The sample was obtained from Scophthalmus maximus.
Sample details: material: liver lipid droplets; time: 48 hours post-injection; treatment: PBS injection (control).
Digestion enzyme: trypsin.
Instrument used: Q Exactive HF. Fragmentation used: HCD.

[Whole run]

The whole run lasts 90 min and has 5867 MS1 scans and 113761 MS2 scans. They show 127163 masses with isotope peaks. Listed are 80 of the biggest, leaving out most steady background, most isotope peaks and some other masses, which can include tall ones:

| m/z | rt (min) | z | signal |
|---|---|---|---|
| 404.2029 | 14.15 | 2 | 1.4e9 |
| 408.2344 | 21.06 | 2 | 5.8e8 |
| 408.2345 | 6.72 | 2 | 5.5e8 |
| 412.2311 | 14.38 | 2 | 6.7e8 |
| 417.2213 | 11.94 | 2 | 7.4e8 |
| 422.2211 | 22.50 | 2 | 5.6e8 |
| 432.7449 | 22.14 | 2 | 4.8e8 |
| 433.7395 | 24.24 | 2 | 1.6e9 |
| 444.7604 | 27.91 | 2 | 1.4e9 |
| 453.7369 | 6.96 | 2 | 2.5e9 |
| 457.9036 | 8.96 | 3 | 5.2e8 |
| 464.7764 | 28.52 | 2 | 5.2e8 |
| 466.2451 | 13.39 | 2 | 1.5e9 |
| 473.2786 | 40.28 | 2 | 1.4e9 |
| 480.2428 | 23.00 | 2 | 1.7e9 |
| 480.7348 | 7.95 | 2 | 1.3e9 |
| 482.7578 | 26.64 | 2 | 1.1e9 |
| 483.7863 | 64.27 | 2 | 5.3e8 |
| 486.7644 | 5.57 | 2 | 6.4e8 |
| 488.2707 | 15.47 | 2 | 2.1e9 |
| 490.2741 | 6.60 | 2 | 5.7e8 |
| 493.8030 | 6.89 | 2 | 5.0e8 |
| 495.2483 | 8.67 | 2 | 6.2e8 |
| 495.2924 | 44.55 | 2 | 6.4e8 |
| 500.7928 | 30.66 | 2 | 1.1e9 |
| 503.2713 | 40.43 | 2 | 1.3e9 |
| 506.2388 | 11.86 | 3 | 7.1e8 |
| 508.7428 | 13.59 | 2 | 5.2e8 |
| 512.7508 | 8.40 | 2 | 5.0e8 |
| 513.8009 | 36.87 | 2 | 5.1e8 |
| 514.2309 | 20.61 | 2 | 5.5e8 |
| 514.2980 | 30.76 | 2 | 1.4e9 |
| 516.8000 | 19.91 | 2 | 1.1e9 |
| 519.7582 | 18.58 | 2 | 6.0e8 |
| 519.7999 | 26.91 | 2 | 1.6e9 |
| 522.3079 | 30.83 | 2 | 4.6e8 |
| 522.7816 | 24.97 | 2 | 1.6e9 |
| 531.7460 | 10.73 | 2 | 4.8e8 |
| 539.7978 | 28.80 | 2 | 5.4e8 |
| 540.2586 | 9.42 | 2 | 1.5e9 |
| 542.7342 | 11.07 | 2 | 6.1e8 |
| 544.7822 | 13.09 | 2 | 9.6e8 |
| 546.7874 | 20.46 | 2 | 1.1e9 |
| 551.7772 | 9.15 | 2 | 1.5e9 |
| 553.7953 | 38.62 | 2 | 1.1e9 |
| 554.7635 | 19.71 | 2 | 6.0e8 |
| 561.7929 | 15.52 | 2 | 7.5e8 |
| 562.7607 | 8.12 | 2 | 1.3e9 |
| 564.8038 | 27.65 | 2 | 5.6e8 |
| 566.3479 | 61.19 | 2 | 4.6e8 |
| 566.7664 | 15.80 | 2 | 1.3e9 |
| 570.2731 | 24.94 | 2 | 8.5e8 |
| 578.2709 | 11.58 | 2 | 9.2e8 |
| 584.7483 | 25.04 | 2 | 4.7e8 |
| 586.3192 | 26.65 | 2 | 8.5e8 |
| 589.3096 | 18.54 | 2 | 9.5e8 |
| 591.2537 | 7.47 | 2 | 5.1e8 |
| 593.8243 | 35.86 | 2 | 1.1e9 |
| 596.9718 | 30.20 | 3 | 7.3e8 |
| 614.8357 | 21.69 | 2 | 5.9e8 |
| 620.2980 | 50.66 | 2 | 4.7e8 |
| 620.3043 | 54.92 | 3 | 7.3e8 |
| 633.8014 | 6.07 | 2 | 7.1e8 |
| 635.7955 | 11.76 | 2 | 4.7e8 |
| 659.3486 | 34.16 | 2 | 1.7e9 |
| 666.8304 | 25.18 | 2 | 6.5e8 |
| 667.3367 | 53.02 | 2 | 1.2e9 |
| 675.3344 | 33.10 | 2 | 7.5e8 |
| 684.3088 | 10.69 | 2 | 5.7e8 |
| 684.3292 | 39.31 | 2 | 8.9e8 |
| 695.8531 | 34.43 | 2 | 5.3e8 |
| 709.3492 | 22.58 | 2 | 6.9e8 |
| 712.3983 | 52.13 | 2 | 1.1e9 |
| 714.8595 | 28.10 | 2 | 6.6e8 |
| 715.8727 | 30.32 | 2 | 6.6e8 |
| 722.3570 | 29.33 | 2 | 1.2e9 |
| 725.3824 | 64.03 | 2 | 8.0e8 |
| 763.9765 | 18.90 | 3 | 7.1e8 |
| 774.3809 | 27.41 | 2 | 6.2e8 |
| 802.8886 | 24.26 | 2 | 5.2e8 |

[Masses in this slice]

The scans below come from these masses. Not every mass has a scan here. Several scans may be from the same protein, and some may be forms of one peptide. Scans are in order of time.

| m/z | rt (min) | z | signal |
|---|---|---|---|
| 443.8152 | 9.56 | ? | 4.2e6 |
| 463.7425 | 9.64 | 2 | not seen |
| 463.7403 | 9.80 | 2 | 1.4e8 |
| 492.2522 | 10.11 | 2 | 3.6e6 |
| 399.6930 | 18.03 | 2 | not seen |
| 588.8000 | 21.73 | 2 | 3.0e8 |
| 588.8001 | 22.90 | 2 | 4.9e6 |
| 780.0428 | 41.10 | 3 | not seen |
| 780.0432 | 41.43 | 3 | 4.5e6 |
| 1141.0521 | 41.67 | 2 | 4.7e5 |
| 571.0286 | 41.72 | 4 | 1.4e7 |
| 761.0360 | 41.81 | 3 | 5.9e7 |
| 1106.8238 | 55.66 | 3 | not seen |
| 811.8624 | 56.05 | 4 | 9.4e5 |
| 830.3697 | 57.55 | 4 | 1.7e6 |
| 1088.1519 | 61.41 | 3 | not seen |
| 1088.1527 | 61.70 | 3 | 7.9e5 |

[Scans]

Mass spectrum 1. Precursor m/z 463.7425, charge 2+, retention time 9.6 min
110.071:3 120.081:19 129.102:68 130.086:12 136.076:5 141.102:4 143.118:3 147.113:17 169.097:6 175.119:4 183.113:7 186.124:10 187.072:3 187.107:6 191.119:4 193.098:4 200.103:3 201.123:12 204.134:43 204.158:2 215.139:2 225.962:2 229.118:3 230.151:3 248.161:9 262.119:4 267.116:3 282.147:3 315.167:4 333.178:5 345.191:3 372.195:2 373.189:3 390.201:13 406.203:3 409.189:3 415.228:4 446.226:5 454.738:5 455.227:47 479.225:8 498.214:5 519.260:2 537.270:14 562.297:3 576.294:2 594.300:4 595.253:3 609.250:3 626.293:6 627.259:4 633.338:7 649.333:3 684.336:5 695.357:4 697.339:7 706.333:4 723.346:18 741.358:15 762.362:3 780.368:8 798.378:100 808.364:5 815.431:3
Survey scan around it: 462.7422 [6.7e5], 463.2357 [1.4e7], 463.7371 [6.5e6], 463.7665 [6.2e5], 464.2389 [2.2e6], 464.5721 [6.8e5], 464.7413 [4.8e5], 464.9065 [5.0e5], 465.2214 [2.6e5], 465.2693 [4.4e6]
Proposed sequence: KGGFFGEGK
Conf.: 0.99
Competing matches: none
From: Soluble scavenger receptor cysteine-rich domain-containing protein SSC5D (SMAX5B_008157, A0A2U9CTD0)
Annotation:
110.071 3 none
120.081 19 imm(F)
129.102 68 y1-H2O
130.086 12 y1-NH3
136.076 5 none
141.102 4 none
143.118 3 none
147.113 17 y1
169.097 6 b2-NH3
175.119 4 none
183.113 7 none
186.124 10 b2
187.072 3 int GE
187.107 6 y2-NH3
191.119 4 none
193.098 4 none
200.103 3 none
201.123 12 none
204.134 43 y2
204.158 2 none
215.139 2 none
225.962 2 none
229.118 3 none
230.151 3 none
248.161 9 none
262.119 4 int GGF
267.116 3 none
282.147 3 none
315.167 4 y3-H2O
333.178 5 y3
345.191 3 none
372.195 2 none
373.189 3 b4-NH3
390.201 13 y4
406.203 3 none
409.189 3 int GGFF
415.228 4 none
446.226 5 none
454.738 5 prec-H2O^2
455.227 47 prec-NH3^2
479.225 8 none
498.214 5 none
519.260 2 y5-H2O
537.270 14 y5
562.297 3 none
576.294 2 b6-H2O
594.300 4 b6
595.253 3 none
609.250 3 none
626.293 6 none
627.259 4 none
633.338 7 none
649.333 3 none
684.336 5 y6
695.357 4 a7
697.339 7 none
706.333 4 none
723.346 18 b7
741.358 15 y7
762.362 3 b8-H2O
780.368 8 b8
798.378 100 y8
808.364 5 none
815.431 3 none

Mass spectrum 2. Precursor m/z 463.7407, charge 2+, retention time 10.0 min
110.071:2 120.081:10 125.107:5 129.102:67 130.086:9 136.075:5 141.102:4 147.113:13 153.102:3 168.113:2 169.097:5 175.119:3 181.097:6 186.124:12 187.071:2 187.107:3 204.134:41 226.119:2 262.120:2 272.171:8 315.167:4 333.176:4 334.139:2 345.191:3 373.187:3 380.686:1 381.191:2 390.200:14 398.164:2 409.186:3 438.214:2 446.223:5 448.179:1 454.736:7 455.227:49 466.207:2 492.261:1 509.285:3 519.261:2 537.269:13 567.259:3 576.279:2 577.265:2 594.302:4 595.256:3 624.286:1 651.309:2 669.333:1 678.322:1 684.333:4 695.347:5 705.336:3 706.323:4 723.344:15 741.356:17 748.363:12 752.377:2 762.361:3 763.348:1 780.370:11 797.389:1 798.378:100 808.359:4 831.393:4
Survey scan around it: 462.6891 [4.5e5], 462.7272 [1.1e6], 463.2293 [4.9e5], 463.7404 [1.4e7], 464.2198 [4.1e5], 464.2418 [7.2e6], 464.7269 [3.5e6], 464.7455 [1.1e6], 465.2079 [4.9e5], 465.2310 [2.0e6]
The same precursor as scan 1 and at about the same time. The peaks in common include scan 1's y1, y2, y3, y4, y5, y6, y7 and y8.
Proposed sequence: KGGFFGEGK
Conf.: 0.99
Competing matches: none
From: Soluble scavenger receptor cysteine-rich domain-containing protein SSC5D (SMAX5B_008157, A0A2U9CTD0)
Annotation:
110.071 2 none
120.081 10 imm(F)
125.107 5 none
129.102 67 y1-H2O
130.086 9 y1-NH3
136.075 5 none
141.102 4 none
147.113 13 y1
153.102 3 none
168.113 2 b2-H2O
169.097 5 b2-NH3
175.119 3 none
181.097 6 none
186.124 12 b2
187.071 2 int GE
187.107 3 y2-NH3
204.134 41 y2
226.119 2 b3-NH3
262.120 2 int GGF
272.171 8 none
315.167 4 y3-H2O
333.176 4 y3
334.139 2 int FGE
345.191 3 none
373.187 3 b4-NH3
380.686 1 none
381.191 2 none
390.200 14 y4
398.164 2 none
409.186 3 int GGFF
438.214 2 none
446.223 5 none
448.179 1 none
454.736 7 prec-H2O^2
455.227 49 prec-NH3^2
466.207 2 none
492.261 1 none
509.285 3 none
519.261 2 none
537.269 13 y5
567.259 3 none
576.279 2 none
577.265 2 none
594.302 4 b6
595.256 3 none
624.286 1 none
651.309 2 none
669.333 1 none
678.322 1 none
684.333 4 y6
695.347 5 a7
705.336 3 b7-H2O
706.323 4 b7-NH3
723.344 15 b7
741.356 17 y7
748.363 12 none
752.377 2 a8
762.361 3 b8-H2O
763.348 1 b8-NH3
780.370 11 b8
797.389 1 none
798.378 100 y8
808.359 4 none
831.393 4 none

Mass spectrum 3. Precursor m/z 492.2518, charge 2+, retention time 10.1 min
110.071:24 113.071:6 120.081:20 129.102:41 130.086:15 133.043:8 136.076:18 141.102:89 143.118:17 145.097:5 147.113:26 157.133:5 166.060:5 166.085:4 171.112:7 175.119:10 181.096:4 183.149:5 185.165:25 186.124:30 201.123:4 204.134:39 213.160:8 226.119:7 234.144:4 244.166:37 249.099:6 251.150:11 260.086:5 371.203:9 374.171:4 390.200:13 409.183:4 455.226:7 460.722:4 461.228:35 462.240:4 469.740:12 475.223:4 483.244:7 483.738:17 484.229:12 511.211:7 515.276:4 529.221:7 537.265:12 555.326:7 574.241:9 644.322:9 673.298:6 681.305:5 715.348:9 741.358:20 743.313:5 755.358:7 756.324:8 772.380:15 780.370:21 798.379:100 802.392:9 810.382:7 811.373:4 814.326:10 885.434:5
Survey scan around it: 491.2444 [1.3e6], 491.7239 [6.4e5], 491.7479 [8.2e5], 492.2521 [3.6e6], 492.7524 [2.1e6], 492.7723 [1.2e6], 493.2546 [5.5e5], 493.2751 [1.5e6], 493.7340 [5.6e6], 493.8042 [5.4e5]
Against scan 1, this peptide measures about 57.02 Da heavier. Recurring here: scan 1's y1, y2, y4, y5, y7 and y8. Shifted by that mass: scan 1's b7 to 780.370.
Proposed sequence: [Carbamidomethyl]-KGGFFGEGK
Conf.: 0.65
Competing matches: K[Carbamidomethyl]GGFFGEGK (confidence 0.10)
From: Soluble scavenger receptor cysteine-rich domain-containing protein SSC5D (SMAX5B_008157, A0A2U9CTD0), if the peptide is right
Annotation (best match):
110.071 24 none
113.071 6 none
120.081 20 imm(F)
129.102 41 y1-H2O
130.086 15 y1-NH3
133.043 8 none
136.076 18 none
141.102 89 none
143.118 17 none
145.097 5 none
147.113 26 y1
157.133 5 none
166.060 5 none
166.085 4 none
171.112 7 none
175.119 10 none
181.096 4 none
183.149 5 none
185.165 25 none
186.124 30 b1
201.123 4 none
204.134 39 y2
213.160 8 none
226.119 7 b2-NH3
234.144 4 none
244.166 37 none
249.099 6 none
251.150 11 none
260.086 5 none
371.203 9 none
374.171 4 none
390.200 13 y4
409.183 4 none
455.226 7 none
460.722 4 none
461.228 35 none
462.240 4 none
469.740 12 none
475.223 4 none
483.244 7 prec-H2O^2
483.738 17 prec-NH3^2
484.229 12 none
511.211 7 none
515.276 4 none
529.221 7 none
537.265 12 y5
555.326 7 none
574.241 9 none
644.322 9 none
673.298 6 none
681.305 5 none
715.348 9 none
741.358 20 y7
743.313 5 none
755.358 7 none
756.324 8 none
772.380 15 none
780.370 21 b7
798.379 100 y8
802.392 9 none
810.382 7 none
811.373 4 none
814.326 10 none
885.434 5 none

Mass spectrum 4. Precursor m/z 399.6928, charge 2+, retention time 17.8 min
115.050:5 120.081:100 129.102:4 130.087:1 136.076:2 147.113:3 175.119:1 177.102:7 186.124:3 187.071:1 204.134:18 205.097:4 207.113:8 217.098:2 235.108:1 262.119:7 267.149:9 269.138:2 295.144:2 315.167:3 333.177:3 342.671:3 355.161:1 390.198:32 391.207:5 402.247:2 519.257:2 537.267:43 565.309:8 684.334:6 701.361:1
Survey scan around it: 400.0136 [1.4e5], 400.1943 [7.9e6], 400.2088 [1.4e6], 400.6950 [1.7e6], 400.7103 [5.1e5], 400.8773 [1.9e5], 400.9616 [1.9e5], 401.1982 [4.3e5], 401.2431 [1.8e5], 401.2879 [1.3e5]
Compared with scan 2, this peptide measures about 128.10 Da lighter. Recurring here: that scan's y1, y2, y3, y4, y5 and y6.
Proposed sequence: GGFFGEGK
Conf.: 0.99
Competing matches: none
From: Soluble scavenger receptor cysteine-rich domain-containing protein SSC5D (SMAX5B_008157, A0A2U9CTD0)
Annotation:
115.050 5 b2
120.081 100 imm(F)
129.102 4 y1-H2O
130.087 1 y1-NH3
136.076 2 none
147.113 3 y1
175.119 1 none
177.102 7 int GF-CO
186.124 3 y2-H2O
187.071 1 int GE
204.134 18 y2
205.097 4 int GF
207.113 8 none
217.098 2 none
235.108 1 none
262.119 7 b3
267.149 9 int FF-CO
269.138 2 y5^2
295.144 2 int FF
315.167 3 y3-H2O
333.177 3 y3
342.671 3 y6^2
355.161 1 none
390.198 32 y4
391.207 5 none
402.247 2 none
519.257 2 y5-H2O
537.267 43 y5
565.309 8 none
684.334 6 y6
701.361 1 none

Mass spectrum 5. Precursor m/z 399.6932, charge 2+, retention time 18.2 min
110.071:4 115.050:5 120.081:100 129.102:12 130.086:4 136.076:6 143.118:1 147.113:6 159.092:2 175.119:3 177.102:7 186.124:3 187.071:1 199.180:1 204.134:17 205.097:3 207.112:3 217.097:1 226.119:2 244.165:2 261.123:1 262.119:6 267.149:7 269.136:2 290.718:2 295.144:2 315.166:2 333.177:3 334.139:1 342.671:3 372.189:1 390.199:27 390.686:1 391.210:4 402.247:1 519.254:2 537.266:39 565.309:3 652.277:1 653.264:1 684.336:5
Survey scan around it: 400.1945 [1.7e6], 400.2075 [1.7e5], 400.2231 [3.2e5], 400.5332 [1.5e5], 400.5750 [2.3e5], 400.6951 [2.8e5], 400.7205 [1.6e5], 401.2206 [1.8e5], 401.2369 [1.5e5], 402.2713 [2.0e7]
Same precursor as scan 4 and at about the same time. Recurring here: scan 4's y1, y2, y3, y4, y5, y5^2, y6 and y6^2.
Proposed sequence: GGFFGEGK
Conf.: 0.99
Competing matches: none
From: Soluble scavenger receptor cysteine-rich domain-containing protein SSC5D (SMAX5B_008157, A0A2U9CTD0)
Annotation:
110.071 4 none
115.050 5 b2
120.081 100 imm(F)
129.102 12 y1-H2O
130.086 4 y1-NH3
136.076 6 none
143.118 1 none
147.113 6 y1
159.092 2 none
175.119 3 none
177.102 7 int GF-CO
186.124 3 y2-H2O
187.071 1 int GE
199.180 1 none
204.134 17 y2
205.097 3 int GF
207.112 3 none
217.097 1 none
226.119 2 none
244.165 2 none
261.123 1 none
262.119 6 b3
267.149 7 int FF-CO
269.136 2 y5^2
290.718 2 none
295.144 2 int FF
315.166 2 y3-H2O
333.177 3 y3
334.139 1 int FGE
342.671 3 y6^2
372.189 1 y4-H2O
390.199 27 y4
390.686 1 prec-H2O^2
391.210 4 none
402.247 1 none
519.254 2 y5-H2O
537.266 39 y5
565.309 3 none
652.277 1 b7
653.264 1 none
684.336 5 y6

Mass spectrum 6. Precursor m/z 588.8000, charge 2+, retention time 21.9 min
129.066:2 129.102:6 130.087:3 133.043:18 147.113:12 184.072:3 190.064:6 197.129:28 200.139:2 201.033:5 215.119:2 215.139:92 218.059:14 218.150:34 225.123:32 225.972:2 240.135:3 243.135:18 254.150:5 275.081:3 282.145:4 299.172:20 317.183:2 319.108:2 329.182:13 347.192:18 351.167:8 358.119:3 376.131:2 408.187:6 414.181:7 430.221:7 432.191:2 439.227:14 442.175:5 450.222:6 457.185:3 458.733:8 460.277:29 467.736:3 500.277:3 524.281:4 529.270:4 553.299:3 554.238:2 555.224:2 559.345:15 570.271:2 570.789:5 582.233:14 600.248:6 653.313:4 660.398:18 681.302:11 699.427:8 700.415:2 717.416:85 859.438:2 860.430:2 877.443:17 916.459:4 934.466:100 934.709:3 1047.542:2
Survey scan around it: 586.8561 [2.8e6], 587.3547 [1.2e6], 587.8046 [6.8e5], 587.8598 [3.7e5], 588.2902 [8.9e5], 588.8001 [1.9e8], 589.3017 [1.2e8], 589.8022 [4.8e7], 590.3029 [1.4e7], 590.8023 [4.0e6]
Proposed sequence: ELGC[Carbamidomethyl]GTVLEAK
Conf.: 0.99
Competing matches: none
From: Soluble scavenger receptor cysteine-rich domain-containing protein SSC5D (SMAX5B_008157, A0A2U9CTD0)
Annotation:
129.066 2 none
129.102 6 y1-H2O
130.087 3 y1-NH3
133.043 18 imm(C(cam))
147.113 12 y1
184.072 3 none
190.064 6 int GC[Carbamidomethyl]-CO
197.129 28 none
200.139 2 y2-H2O
201.033 5 none
215.119 2 none
215.139 92 a2
218.059 14 int GC[Carbamidomethyl]
218.150 34 y2
225.123 32 b2-H2O
225.972 2 none
240.135 3 none
243.135 18 b2
254.150 5 none
275.081 3 int GC[Carbamidomethyl]G
282.145 4 b3-H2O
299.172 20 none
317.183 2 none
319.108 2 int C[Carbamidomethyl]GT
329.182 13 y3-H2O
347.192 18 y3
351.167 8 none
358.119 3 none
376.131 2 int GC[Carbamidomethyl]GT
408.187 6 none
414.181 7 none
430.221 7 y8-H2O^2
432.191 2 none
439.227 14 y8^2
442.175 5 b4-H2O
450.222 6 none
457.185 3 none
458.733 8 y9-H2O^2
460.277 29 y4
467.736 3 y9^2
500.277 3 none
524.281 4 y10^2
529.270 4 none
553.299 3 none
554.238 2 none
555.224 2 none
559.345 15 y5
570.271 2 none
570.789 5 none
582.233 14 none
600.248 6 b6-H2O
653.313 4 none
660.398 18 y6
681.302 11 none
699.427 8 none
700.415 2 none
717.416 85 y7
859.438 2 y8-H2O
860.430 2 y8-NH3
877.443 17 y8
916.459 4 y9-H2O
934.466 100 y9
934.709 3 none
1047.542 2 y10

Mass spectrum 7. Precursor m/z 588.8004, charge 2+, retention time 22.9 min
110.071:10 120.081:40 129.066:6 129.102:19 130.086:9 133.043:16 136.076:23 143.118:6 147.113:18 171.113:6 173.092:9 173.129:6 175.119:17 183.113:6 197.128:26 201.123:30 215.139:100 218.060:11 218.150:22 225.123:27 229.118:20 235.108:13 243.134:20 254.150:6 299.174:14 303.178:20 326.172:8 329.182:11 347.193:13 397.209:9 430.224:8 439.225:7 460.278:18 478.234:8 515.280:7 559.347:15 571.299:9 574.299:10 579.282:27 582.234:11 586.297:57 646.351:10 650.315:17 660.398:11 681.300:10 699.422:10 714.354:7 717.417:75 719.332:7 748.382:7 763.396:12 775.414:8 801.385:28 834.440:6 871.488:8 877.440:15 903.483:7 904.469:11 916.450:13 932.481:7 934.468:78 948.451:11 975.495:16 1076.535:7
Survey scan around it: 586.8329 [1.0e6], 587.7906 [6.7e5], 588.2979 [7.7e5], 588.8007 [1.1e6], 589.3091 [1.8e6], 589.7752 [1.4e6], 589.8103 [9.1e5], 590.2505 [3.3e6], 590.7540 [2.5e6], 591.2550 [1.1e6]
Same precursor as scan 6. Shared peaks include scan 6's y3, y4, y5, y6, y7, y8, y8^2 and y9.
Proposed sequence: ELGC[Carbamidomethyl]GTVLEAK
Conf.: 0.99
Competing matches: none
From: Soluble scavenger receptor cysteine-rich domain-containing protein SSC5D (SMAX5B_008157, A0A2U9CTD0)
Annotation:
110.071 10 none
120.081 40 none
129.066 6 none
129.102 19 y1-H2O
130.086 9 y1-NH3
133.043 16 imm(C(cam))
136.076 23 none
143.118 6 int LG-CO
147.113 18 y1
171.113 6 int LG
173.092 9 none
173.129 6 none
175.119 17 none
183.113 6 none
197.128 26 none
201.123 30 y2-NH3
215.139 100 a2
218.060 11 int GC[Carbamidomethyl]
218.150 22 y2
225.123 27 b2-H2O
229.118 20 none
235.108 13 none
243.134 20 b2
254.150 6 none
299.174 14 none
303.178 20 none
326.172 8 none
329.182 11 y3-H2O
347.193 13 y3
397.209 9 none
430.224 8 y8-H2O^2
439.225 7 y8^2
460.278 18 y4
478.234 8 none
515.280 7 y10-H2O^2
559.347 15 y5
571.299 9 none
574.299 10 none
579.282 27 none
582.234 11 none
586.297 57 none
646.351 10 none
650.315 17 none
660.398 11 y6
681.300 10 none
699.422 10 none
714.354 7 none
717.417 75 y7
719.332 7 none
748.382 7 none
763.396 12 none
775.414 8 none
801.385 28 none
834.440 6 none
871.488 8 none
877.440 15 y8
903.483 7 none
904.469 11 none
916.450 13 y9-H2O
932.481 7 none
934.468 78 y9
948.451 11 none
975.495 16 none
1076.535 7 none

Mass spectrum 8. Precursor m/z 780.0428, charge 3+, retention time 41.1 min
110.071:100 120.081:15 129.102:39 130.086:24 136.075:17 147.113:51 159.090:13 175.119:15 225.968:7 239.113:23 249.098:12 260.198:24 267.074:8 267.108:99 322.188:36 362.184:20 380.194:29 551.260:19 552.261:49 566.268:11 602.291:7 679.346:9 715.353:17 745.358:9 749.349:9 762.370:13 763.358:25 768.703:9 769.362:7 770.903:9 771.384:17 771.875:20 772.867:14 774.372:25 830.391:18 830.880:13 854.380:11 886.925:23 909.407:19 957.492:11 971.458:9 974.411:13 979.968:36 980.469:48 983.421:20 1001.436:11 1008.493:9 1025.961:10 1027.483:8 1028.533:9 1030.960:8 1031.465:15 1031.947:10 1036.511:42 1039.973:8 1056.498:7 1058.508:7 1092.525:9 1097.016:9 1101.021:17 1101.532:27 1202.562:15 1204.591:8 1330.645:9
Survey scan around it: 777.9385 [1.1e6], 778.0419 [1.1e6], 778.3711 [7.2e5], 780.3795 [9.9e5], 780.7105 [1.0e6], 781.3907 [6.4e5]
Proposed sequence: HEIWLDDVQC[Carbamidomethyl]TGH[Carbamidomethyl]ETSILK
Conf.: 0.60
Competing matches: HEIWLDDVQC[Carbamidomethyl]TGHE[Carbamidomethyl]TSILK (confidence 0.10)
From: Soluble scavenger receptor cysteine-rich domain-containing protein SSC5D (SMAX5B_008157, A0A2U9CTD0), if the peptide is right
Annotation (best match):
110.071 100 imm(H)
120.081 15 none
129.102 39 y1-H2O
130.086 24 y1-NH3
136.075 17 none
147.113 51 y1
159.090 13 imm(W)
175.119 15 none
225.968 7 none
239.113 23 a2
249.098 12 b2-H2O
260.198 24 y2
267.074 8 none
267.108 99 b2
322.188 36 none
362.184 20 b3-H2O
380.194 29 b3
551.260 19 none
552.261 49 none
566.268 11 b4
602.291 7 none
679.346 9 b5
715.353 17 y12^2
745.358 9 none
749.349 9 none
762.370 13 none
763.358 25 none
768.703 9 none
769.362 7 none
770.903 9 none
771.384 17 none
771.875 20 none
772.867 14 y13^2
774.372 25 prec-NH3^3
830.391 18 y14^2
830.880 13 none
854.380 11 none
886.925 23 y15^2
909.407 19 b7
957.492 11 none
971.458 9 y16-NH3^2
974.411 13 b16-H2O^2
979.968 36 y16^2
980.469 48 y16^2+i
983.421 20 b16^2
1001.436 11 none
1008.493 9 b8
1025.961 10 none
1027.483 8 none
1028.533 9 none
1030.960 8 b17-H2O^2
1031.465 15 b17-NH3^2
1031.947 10 none
1036.511 42 y17^2
1039.973 8 b17^2
1056.498 7 none
1058.508 7 none
1092.525 9 y18-NH3^2
1097.016 9 none
1101.021 17 y18^2
1101.532 27 y18^2+i
1202.562 15 y10
1204.591 8 none
1330.645 9 y11

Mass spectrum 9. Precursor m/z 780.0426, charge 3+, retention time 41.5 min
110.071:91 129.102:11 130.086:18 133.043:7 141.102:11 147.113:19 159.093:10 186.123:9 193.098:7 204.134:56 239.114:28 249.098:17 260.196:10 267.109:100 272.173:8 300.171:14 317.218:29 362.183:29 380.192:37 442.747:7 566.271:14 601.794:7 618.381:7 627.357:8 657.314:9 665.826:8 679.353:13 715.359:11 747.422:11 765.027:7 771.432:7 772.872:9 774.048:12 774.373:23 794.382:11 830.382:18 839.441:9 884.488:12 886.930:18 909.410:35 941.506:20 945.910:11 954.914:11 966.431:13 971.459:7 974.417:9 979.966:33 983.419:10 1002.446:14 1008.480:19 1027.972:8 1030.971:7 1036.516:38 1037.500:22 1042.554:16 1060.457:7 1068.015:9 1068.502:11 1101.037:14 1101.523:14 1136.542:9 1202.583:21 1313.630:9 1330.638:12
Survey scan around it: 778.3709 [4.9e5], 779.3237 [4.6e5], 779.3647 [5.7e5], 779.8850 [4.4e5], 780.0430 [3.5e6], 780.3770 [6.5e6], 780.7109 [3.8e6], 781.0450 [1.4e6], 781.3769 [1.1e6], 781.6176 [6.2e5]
Proposed sequence: not identified

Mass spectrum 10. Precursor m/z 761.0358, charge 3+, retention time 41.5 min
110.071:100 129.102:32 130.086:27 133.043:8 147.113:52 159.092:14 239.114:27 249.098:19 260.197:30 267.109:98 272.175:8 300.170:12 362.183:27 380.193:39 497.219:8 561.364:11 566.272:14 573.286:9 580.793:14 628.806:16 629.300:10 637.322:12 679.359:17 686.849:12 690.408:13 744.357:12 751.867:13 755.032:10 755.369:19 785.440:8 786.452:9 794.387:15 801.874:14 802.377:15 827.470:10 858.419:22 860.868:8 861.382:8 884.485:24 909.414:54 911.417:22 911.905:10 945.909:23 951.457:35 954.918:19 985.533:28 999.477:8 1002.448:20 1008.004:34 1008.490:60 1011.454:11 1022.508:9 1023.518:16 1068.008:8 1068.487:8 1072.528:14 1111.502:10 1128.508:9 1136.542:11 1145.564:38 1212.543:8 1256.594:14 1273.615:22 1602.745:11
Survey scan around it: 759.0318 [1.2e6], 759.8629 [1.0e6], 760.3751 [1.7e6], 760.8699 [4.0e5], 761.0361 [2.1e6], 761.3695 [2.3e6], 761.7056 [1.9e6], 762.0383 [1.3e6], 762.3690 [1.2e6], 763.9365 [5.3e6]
Proposed sequence: HEIWLDDVQC[Carbamidomethyl]TGHETSILK
Conf.: 0.99
Competing matches: none
From: Soluble scavenger receptor cysteine-rich domain-containing protein SSC5D (SMAX5B_008157, A0A2U9CTD0)
Annotation:
110.071 100 imm(H)
129.102 32 y1-H2O
130.086 27 y1-NH3
133.043 8 imm(C(cam))
147.113 52 y1
159.092 14 imm(W)
239.114 27 a2
249.098 19 b2-H2O
260.197 30 y2
267.109 98 b2
272.175 8 y5-H2O^2
300.170 12 int IW
362.183 27 b3-H2O
380.193 39 b3
497.219 8 none
561.364 11 y5
566.272 14 b4
573.286 9 y10^2
580.793 14 none
628.806 16 y11-NH3^2
629.300 10 none
637.322 12 y11^2
679.359 17 b5
686.849 12 y12^2
690.408 13 y6
744.357 12 y13^2
751.867 13 none
755.032 10 prec-H2O^3
755.369 19 prec-NH3^3
785.440 8 none
786.452 9 none
794.387 15 b6
801.874 14 y14^2
802.377 15 y14^2+i
827.470 10 y7
858.419 22 y15^2
860.868 8 b14^2
861.382 8 none
884.485 24 y8
909.414 54 b7
911.417 22 none
911.905 10 none
945.909 23 b16-H2O^2
951.457 35 y16^2
954.918 19 b16^2
985.533 28 y9
999.477 8 y17-NH3^2
1002.448 20 b17-H2O^2
1008.004 34 y17^2
1008.490 60 b8
1011.454 11 b17^2
1022.508 9 none
1023.518 16 none
1068.008 8 b18^2
1068.487 8 none
1072.528 14 y18^2
1111.502 10 none
1128.508 9 none
1136.542 11 b9
1145.564 38 y10
1212.543 8 none
1256.594 14 y11-NH3
1273.615 22 y11
1602.745 11 y14

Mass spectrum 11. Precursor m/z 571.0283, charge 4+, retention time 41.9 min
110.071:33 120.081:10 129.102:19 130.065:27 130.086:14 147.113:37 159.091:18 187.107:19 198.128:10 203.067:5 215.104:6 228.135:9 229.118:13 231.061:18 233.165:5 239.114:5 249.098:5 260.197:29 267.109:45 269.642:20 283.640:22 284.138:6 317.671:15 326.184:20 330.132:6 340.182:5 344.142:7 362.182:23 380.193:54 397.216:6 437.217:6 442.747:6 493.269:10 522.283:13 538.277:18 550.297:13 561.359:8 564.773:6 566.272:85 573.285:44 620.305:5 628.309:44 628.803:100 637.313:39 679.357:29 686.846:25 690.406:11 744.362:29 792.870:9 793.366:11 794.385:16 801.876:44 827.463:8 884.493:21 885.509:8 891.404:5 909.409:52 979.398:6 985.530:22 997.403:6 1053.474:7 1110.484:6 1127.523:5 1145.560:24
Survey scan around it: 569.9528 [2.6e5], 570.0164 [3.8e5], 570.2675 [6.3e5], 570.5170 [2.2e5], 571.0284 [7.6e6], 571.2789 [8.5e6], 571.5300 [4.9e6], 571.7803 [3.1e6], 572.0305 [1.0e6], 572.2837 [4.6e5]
The same neutral mass as scan 10, in a different charge state and at about the same time. Recurring here: scan 10's y7, y9, y10, y10^2, y11^2, y12^2, y13^2 and y14^2.
Proposed sequence: HEIWLDDVQC[Carbamidomethyl]TGHETSILK
Conf.: 0.99
Competing matches: none
From: Soluble scavenger receptor cysteine-rich domain-containing protein SSC5D (SMAX5B_008157, A0A2U9CTD0)
Annotation:
110.071 33 imm(H)
120.081 10 none
129.102 19 y1-H2O
130.065 27 none
130.086 14 y1-NH3
147.113 37 y1
159.091 18 imm(W)
187.107 19 int DV-CO
198.128 10 none
203.067 5 int DD-CO
215.104 6 int DV
228.135 9 int VQ
229.118 13 int LD
231.061 18 int DD
233.165 5 none
239.114 5 a2
249.098 5 b2-H2O
260.197 29 y2
267.109 45 b2
269.642 20 none
283.640 22 b4^2
284.138 6 none
317.671 15 none
326.184 20 none
330.132 6 int DDV
340.182 5 b5^2
344.142 7 int LDD
362.182 23 b3-H2O
380.193 54 b3
397.216 6 none
437.217 6 none
442.747 6 y8^2
493.269 10 y9^2
522.283 13 none
538.277 18 a4
550.297 13 none
561.359 8 y5
564.773 6 y10-NH3^2
566.272 85 b4
573.285 44 y10^2
620.305 5 none
628.309 44 y11-H2O^2
628.803 100 y11-NH3^2
637.313 39 y11^2
679.357 29 b5
686.846 25 y12^2
690.406 11 y6
744.362 29 y13^2
792.870 9 y14-H2O^2
793.366 11 y14-NH3^2
794.385 16 b6
801.876 44 y14^2
827.463 8 y7
884.493 21 none
885.509 8 none
891.404 5 b7-H2O
909.409 52 b7
979.398 6 none
985.530 22 y9
997.403 6 none
1053.474 7 none
1110.484 6 none
1127.523 5 none
1145.560 24 y10

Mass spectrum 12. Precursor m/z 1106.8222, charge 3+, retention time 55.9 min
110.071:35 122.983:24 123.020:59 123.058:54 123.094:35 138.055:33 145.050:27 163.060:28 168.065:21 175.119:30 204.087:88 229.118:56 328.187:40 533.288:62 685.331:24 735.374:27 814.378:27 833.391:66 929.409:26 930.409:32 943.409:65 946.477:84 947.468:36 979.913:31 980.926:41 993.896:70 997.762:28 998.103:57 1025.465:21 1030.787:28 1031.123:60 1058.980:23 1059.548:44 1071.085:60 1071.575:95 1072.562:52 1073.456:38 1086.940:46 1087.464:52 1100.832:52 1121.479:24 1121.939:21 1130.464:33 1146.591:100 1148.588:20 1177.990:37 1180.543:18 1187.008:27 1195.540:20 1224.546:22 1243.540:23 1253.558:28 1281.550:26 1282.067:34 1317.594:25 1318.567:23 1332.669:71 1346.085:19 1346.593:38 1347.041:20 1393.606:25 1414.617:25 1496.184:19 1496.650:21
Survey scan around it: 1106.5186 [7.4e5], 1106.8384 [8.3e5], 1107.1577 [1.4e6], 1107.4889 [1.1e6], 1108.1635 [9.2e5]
Proposed sequence: VEVYH[Carbamidomethyl]EDSWGTVC[Carbamidomethyl]DDHWSIINADVVC[Carbamidomethyl]R
Conf.: 0.65
Competing matches: VEVYHE[Carbamidomethyl]DSWGTVC[Carbamidomethyl]DDHWSIINADVVC[Carbamidomethyl]R (confidence 0.05)
From: Soluble scavenger receptor cysteine-rich domain-containing protein SSC5D (SMAX5B_008157, A0A2U9CTD0), if the peptide is right
Annotation (best match):
110.071 35 imm(H)
122.983 24 none
123.020 59 none
123.058 54 none
123.094 35 none
138.055 33 none
145.050 27 none
163.060 28 none
168.065 21 none
175.119 30 y1
204.087 88 none
229.118 56 b2
328.187 40 b3
533.288 62 y4
685.331 24 b5
735.374 27 y12^2
814.378 27 b6
833.391 66 y7
929.409 26 b7
930.409 32 y15^2
943.409 65 none
946.477 84 y8
947.468 36 none
979.913 31 none
980.926 41 none
993.896 70 b16^2
997.762 28 y24^3
998.103 57 y24^3+i
1025.465 21 none
1030.787 28 y25^3
1031.123 60 y25^3+i
1058.980 23 y18^2
1059.548 44 y9
1071.085 60 none
1071.575 95 none
1072.562 52 none
1073.456 38 none
1086.940 46 b17^2
1087.464 52 none
1100.832 52 prec-H2O^3
1121.479 24 none
1121.939 21 none
1130.464 33 b18^2
1146.591 100 y10
1148.588 20 none
1177.990 37 b19-H2O^2
1180.543 18 none
1187.008 27 b19^2
1195.540 20 y20^2
1224.546 22 none
1243.540 23 b20^2
1253.558 28 none
1281.550 26 none
1282.067 34 none
1317.594 25 y22^2
1318.567 23 none
1332.669 71 y11
1346.085 19 none
1346.593 38 none
1347.041 20 none
1393.606 25 b23^2
1414.617 25 y23^2
1496.184 19 none
1496.650 21 none

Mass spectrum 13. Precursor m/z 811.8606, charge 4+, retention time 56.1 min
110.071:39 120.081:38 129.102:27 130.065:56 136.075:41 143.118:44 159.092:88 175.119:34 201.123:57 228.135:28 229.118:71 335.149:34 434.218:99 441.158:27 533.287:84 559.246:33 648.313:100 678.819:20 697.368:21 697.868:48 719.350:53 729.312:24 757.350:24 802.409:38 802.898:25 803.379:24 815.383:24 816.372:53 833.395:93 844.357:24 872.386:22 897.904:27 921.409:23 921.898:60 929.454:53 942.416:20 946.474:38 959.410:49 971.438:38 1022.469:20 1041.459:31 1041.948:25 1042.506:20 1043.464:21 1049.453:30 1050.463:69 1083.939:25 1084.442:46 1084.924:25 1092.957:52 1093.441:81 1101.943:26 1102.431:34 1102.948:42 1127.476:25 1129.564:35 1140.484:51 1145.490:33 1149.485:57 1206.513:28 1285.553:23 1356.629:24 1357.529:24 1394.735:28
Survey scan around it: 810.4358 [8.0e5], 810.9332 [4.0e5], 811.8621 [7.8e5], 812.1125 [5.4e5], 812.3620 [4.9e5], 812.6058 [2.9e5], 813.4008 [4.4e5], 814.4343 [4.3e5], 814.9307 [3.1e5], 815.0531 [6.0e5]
Proposed sequence: unassigned

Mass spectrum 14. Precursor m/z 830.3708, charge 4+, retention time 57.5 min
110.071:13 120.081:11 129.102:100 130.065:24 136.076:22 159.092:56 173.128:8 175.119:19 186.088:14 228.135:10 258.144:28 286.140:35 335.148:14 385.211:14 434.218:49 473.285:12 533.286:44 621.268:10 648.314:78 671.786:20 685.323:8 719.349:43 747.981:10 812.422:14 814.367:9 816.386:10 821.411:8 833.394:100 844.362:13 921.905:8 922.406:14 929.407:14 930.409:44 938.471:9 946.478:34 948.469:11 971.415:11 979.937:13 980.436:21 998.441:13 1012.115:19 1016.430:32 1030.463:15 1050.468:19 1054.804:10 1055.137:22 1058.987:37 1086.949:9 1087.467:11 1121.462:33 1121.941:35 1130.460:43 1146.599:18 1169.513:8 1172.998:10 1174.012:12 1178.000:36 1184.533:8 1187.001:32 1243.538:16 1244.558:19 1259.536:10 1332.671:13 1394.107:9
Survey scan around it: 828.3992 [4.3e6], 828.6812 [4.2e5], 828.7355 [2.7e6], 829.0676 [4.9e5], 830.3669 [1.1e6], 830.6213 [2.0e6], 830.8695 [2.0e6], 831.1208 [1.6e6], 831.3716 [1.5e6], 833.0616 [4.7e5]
Proposed sequence: [Carbamidomethyl]-VEVYHEDSWGTVC[Carbamidomethyl]DDHWSIINADVVC[Carbamidomethyl]R
Conf.: 0.65
Competing matches: VE[Carbamidomethyl]VYHEDSWGTVC[Carbamidomethyl]DDHWSIINADVVC[Carbamidomethyl]R (confidence 0.15)
From: Soluble scavenger receptor cysteine-rich domain-containing protein SSC5D (SMAX5B_008157, A0A2U9CTD0)
Annotation (best match):
110.071 13 imm(H)
120.081 11 none
129.102 100 a1
130.065 24 none
136.076 22 imm(Y)
159.092 56 imm(W)
173.128 8 none
175.119 19 y1
186.088 14 int NA
228.135 10 int IN
258.144 28 a2
286.140 35 b2
335.148 14 y2
385.211 14 b3
434.218 49 y3
473.285 12 none
533.286 44 y4
621.268 10 b10-H2O^2
648.314 78 y5
671.786 20 b11-H2O^2
685.323 8 b5
719.349 43 y6
747.981 10 none
812.422 14 none
814.367 9 b6
816.386 10 none
821.411 8 none
833.394 100 y7
844.362 13 none
921.905 8 y15-NH3^2
922.406 14 y15-NH3^2+i
929.407 14 b7
930.409 44 y15^2
938.471 9 none
946.478 34 y8
948.469 11 none
971.415 11 y16-NH3^2
979.937 13 y16^2
980.436 21 y16^2+i
998.441 13 b8-H2O
1012.115 19 none
1016.430 32 b8
1030.463 15 y17^2
1050.468 19 y18-NH3^2
1054.804 10 y26^3
1055.137 22 y26^3+i
1058.987 37 y18^2
1086.949 9 b17^2
1087.467 11 none
1121.462 33 b18-H2O^2
1121.941 35 none
1130.460 43 b18^2
1146.599 18 y10
1169.513 8 none
1172.998 10 none
1174.012 12 none
1178.000 36 b19-H2O^2
1184.533 8 none
1187.001 32 b19^2
1243.538 16 b20^2
1244.558 19 y21-NH3^2
1259.536 10 b10
1332.671 13 y11
1394.107 9 none

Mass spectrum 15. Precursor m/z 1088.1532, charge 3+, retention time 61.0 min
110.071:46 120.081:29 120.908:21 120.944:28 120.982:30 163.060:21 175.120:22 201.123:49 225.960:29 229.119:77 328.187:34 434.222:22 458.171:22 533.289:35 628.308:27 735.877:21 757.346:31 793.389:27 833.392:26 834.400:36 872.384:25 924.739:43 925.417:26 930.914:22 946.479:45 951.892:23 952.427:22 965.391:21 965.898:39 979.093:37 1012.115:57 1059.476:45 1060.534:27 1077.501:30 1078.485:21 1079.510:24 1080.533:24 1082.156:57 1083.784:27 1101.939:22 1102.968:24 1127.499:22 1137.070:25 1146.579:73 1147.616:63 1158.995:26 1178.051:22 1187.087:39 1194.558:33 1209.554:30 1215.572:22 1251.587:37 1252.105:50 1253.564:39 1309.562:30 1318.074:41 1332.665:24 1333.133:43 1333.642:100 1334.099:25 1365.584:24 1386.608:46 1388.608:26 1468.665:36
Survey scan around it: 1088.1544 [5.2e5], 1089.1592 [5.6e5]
Proposed sequence: no peptide assigned

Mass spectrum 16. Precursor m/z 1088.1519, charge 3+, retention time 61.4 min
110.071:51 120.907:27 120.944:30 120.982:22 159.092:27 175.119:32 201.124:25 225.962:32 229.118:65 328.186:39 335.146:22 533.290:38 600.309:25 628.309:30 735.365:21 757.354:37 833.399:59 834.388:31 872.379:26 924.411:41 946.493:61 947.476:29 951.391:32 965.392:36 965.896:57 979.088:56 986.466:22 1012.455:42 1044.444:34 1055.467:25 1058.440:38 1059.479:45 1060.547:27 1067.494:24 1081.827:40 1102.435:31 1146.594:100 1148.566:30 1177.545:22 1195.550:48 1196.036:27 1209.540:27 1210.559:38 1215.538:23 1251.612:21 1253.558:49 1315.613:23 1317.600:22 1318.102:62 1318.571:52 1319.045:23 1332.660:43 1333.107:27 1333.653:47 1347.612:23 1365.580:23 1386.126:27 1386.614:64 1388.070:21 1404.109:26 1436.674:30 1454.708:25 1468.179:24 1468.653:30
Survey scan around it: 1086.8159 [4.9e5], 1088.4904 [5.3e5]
Proposed sequence: VEVYHEDSWGTVC[Carbamidomethyl]DDHWSIINADVVC[Carbamidomethyl]R as its M+1 isotope
Conf.: 0.40
Competing matches: none
From: Soluble scavenger receptor cysteine-rich domain-containing protein SSC5D (SMAX5B_008157, A0A2U9CTD0), if the peptide is right
Annotation:
110.071 51 imm(H)
120.907 27 none
120.944 30 none
120.982 22 none
159.092 27 imm(W)
175.119 32 y1
201.124 25 a2
225.962 32 none
229.118 65 b2
328.186 39 b3
335.146 22 y2
533.290 38 y4
600.309 25 none
628.309 30 b5
735.365 21 y12^2
757.354 37 b6
833.399 59 y7
834.388 31 none
872.379 26 b7
924.411 41 none
946.493 61 y8
947.476 29 none
951.391 32 none
965.392 36 b16^2
965.896 57 b16^2+i
979.088 56 none
986.466 22 none
1012.455 42 none
1044.444 34 none
1055.467 25 none
1058.440 38 b17^2
1059.479 45 none
1060.547 27 none
1067.494 24 none
1081.827 40 prec-H2O^3
1102.435 31 none
1146.594 100 y10
1148.566 30 none
1177.545 22 none
1195.550 48 y20^2
1196.036 27 none
1209.540 27 none
1210.559 38 none
1215.538 23 none
1251.612 21 none
1253.558 49 none
1315.613 23 none
1317.600 22 none
1318.102 62 none
1318.571 52 none
1319.045 23 none
1332.660 43 y11
1333.107 27 none
1333.653 47 y11+i
1347.612 23 none
1365.580 23 none
1386.126 27 y23^2
1386.614 64 none
1388.070 21 none
1404.109 26 none
1436.674 30 none
1454.708 25 none
1468.179 24 none
1468.653 30 none

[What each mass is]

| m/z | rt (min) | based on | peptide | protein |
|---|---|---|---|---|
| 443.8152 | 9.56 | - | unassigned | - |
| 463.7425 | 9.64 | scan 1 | KGGFFGEGK | Soluble scavenger receptor cysteine-rich domain-containing protein SSC5D (A0A2U9CTD0) |
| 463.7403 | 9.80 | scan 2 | KGGFFGEGK | Soluble scavenger receptor cysteine-rich domain-containing protein SSC5D (A0A2U9CTD0) |
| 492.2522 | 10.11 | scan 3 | [Carbamidomethyl]-KGGFFGEGK (uncertain) | Soluble scavenger receptor cysteine-rich domain-containing protein SSC5D (A0A2U9CTD0), if the peptide is right |
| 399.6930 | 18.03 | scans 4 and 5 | GGFFGEGK | Soluble scavenger receptor cysteine-rich domain-containing protein SSC5D (A0A2U9CTD0) |
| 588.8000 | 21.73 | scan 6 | ELGC[Carbamidomethyl]GTVLEAK | Soluble scavenger receptor cysteine-rich domain-containing protein SSC5D (A0A2U9CTD0) |
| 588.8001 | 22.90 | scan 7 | ELGC[Carbamidomethyl]GTVLEAK | Soluble scavenger receptor cysteine-rich domain-containing protein SSC5D (A0A2U9CTD0) |
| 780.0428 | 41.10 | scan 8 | HEIWLDDVQC[Carbamidomethyl]TGH[Carbamidomethyl]ETSILK (uncertain) | Soluble scavenger receptor cysteine-rich domain-containing protein SSC5D (A0A2U9CTD0), if the peptide is right |
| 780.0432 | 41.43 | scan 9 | unassigned | - |
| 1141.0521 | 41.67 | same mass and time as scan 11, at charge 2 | HEIWLDDVQC[Carbamidomethyl]TGHETSILK | Soluble scavenger receptor cysteine-rich domain-containing protein SSC5D (A0A2U9CTD0) |
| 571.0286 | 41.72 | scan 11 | HEIWLDDVQC[Carbamidomethyl]TGHETSILK | Soluble scavenger receptor cysteine-rich domain-containing protein SSC5D (A0A2U9CTD0) |
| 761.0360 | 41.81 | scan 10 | HEIWLDDVQC[Carbamidomethyl]TGHETSILK | Soluble scavenger receptor cysteine-rich domain-containing protein SSC5D (A0A2U9CTD0) |
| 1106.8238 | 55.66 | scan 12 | VEVYH[Carbamidomethyl]EDSWGTVC[Carbamidomethyl]DDHWSIINADVVC[Carbamidomethyl]R (uncertain) | Soluble scavenger receptor cysteine-rich domain-containing protein SSC5D (A0A2U9CTD0), if the peptide is right |
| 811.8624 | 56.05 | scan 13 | unassigned | - |
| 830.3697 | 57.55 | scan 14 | [Carbamidomethyl]-VEVYHEDSWGTVC[Carbamidomethyl]DDHWSIINADVVC[Carbamidomethyl]R (site uncertain) | Soluble scavenger receptor cysteine-rich domain-containing protein SSC5D (A0A2U9CTD0) |
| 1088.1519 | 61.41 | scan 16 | VEVYHEDSWGTVC[Carbamidomethyl]DDHWSIINADVVC[Carbamidomethyl]R as its M+1 isotope (only a guess) | Soluble scavenger receptor cysteine-rich domain-containing protein SSC5D (A0A2U9CTD0), if the peptide is right |
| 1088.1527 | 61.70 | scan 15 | unassigned | - |

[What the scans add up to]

- Scans 1, 2, 4, 5, 6, 7, 10, 11 and 14: 5 peptides of Soluble scavenger receptor cysteine-rich domain-containing protein SSC5D (SMAX5B_008157, A0A2U9CTD0). These scans cover residues 269-334 of its 1497 residues. Scans 3, 8, 12 and 16 may belong here too.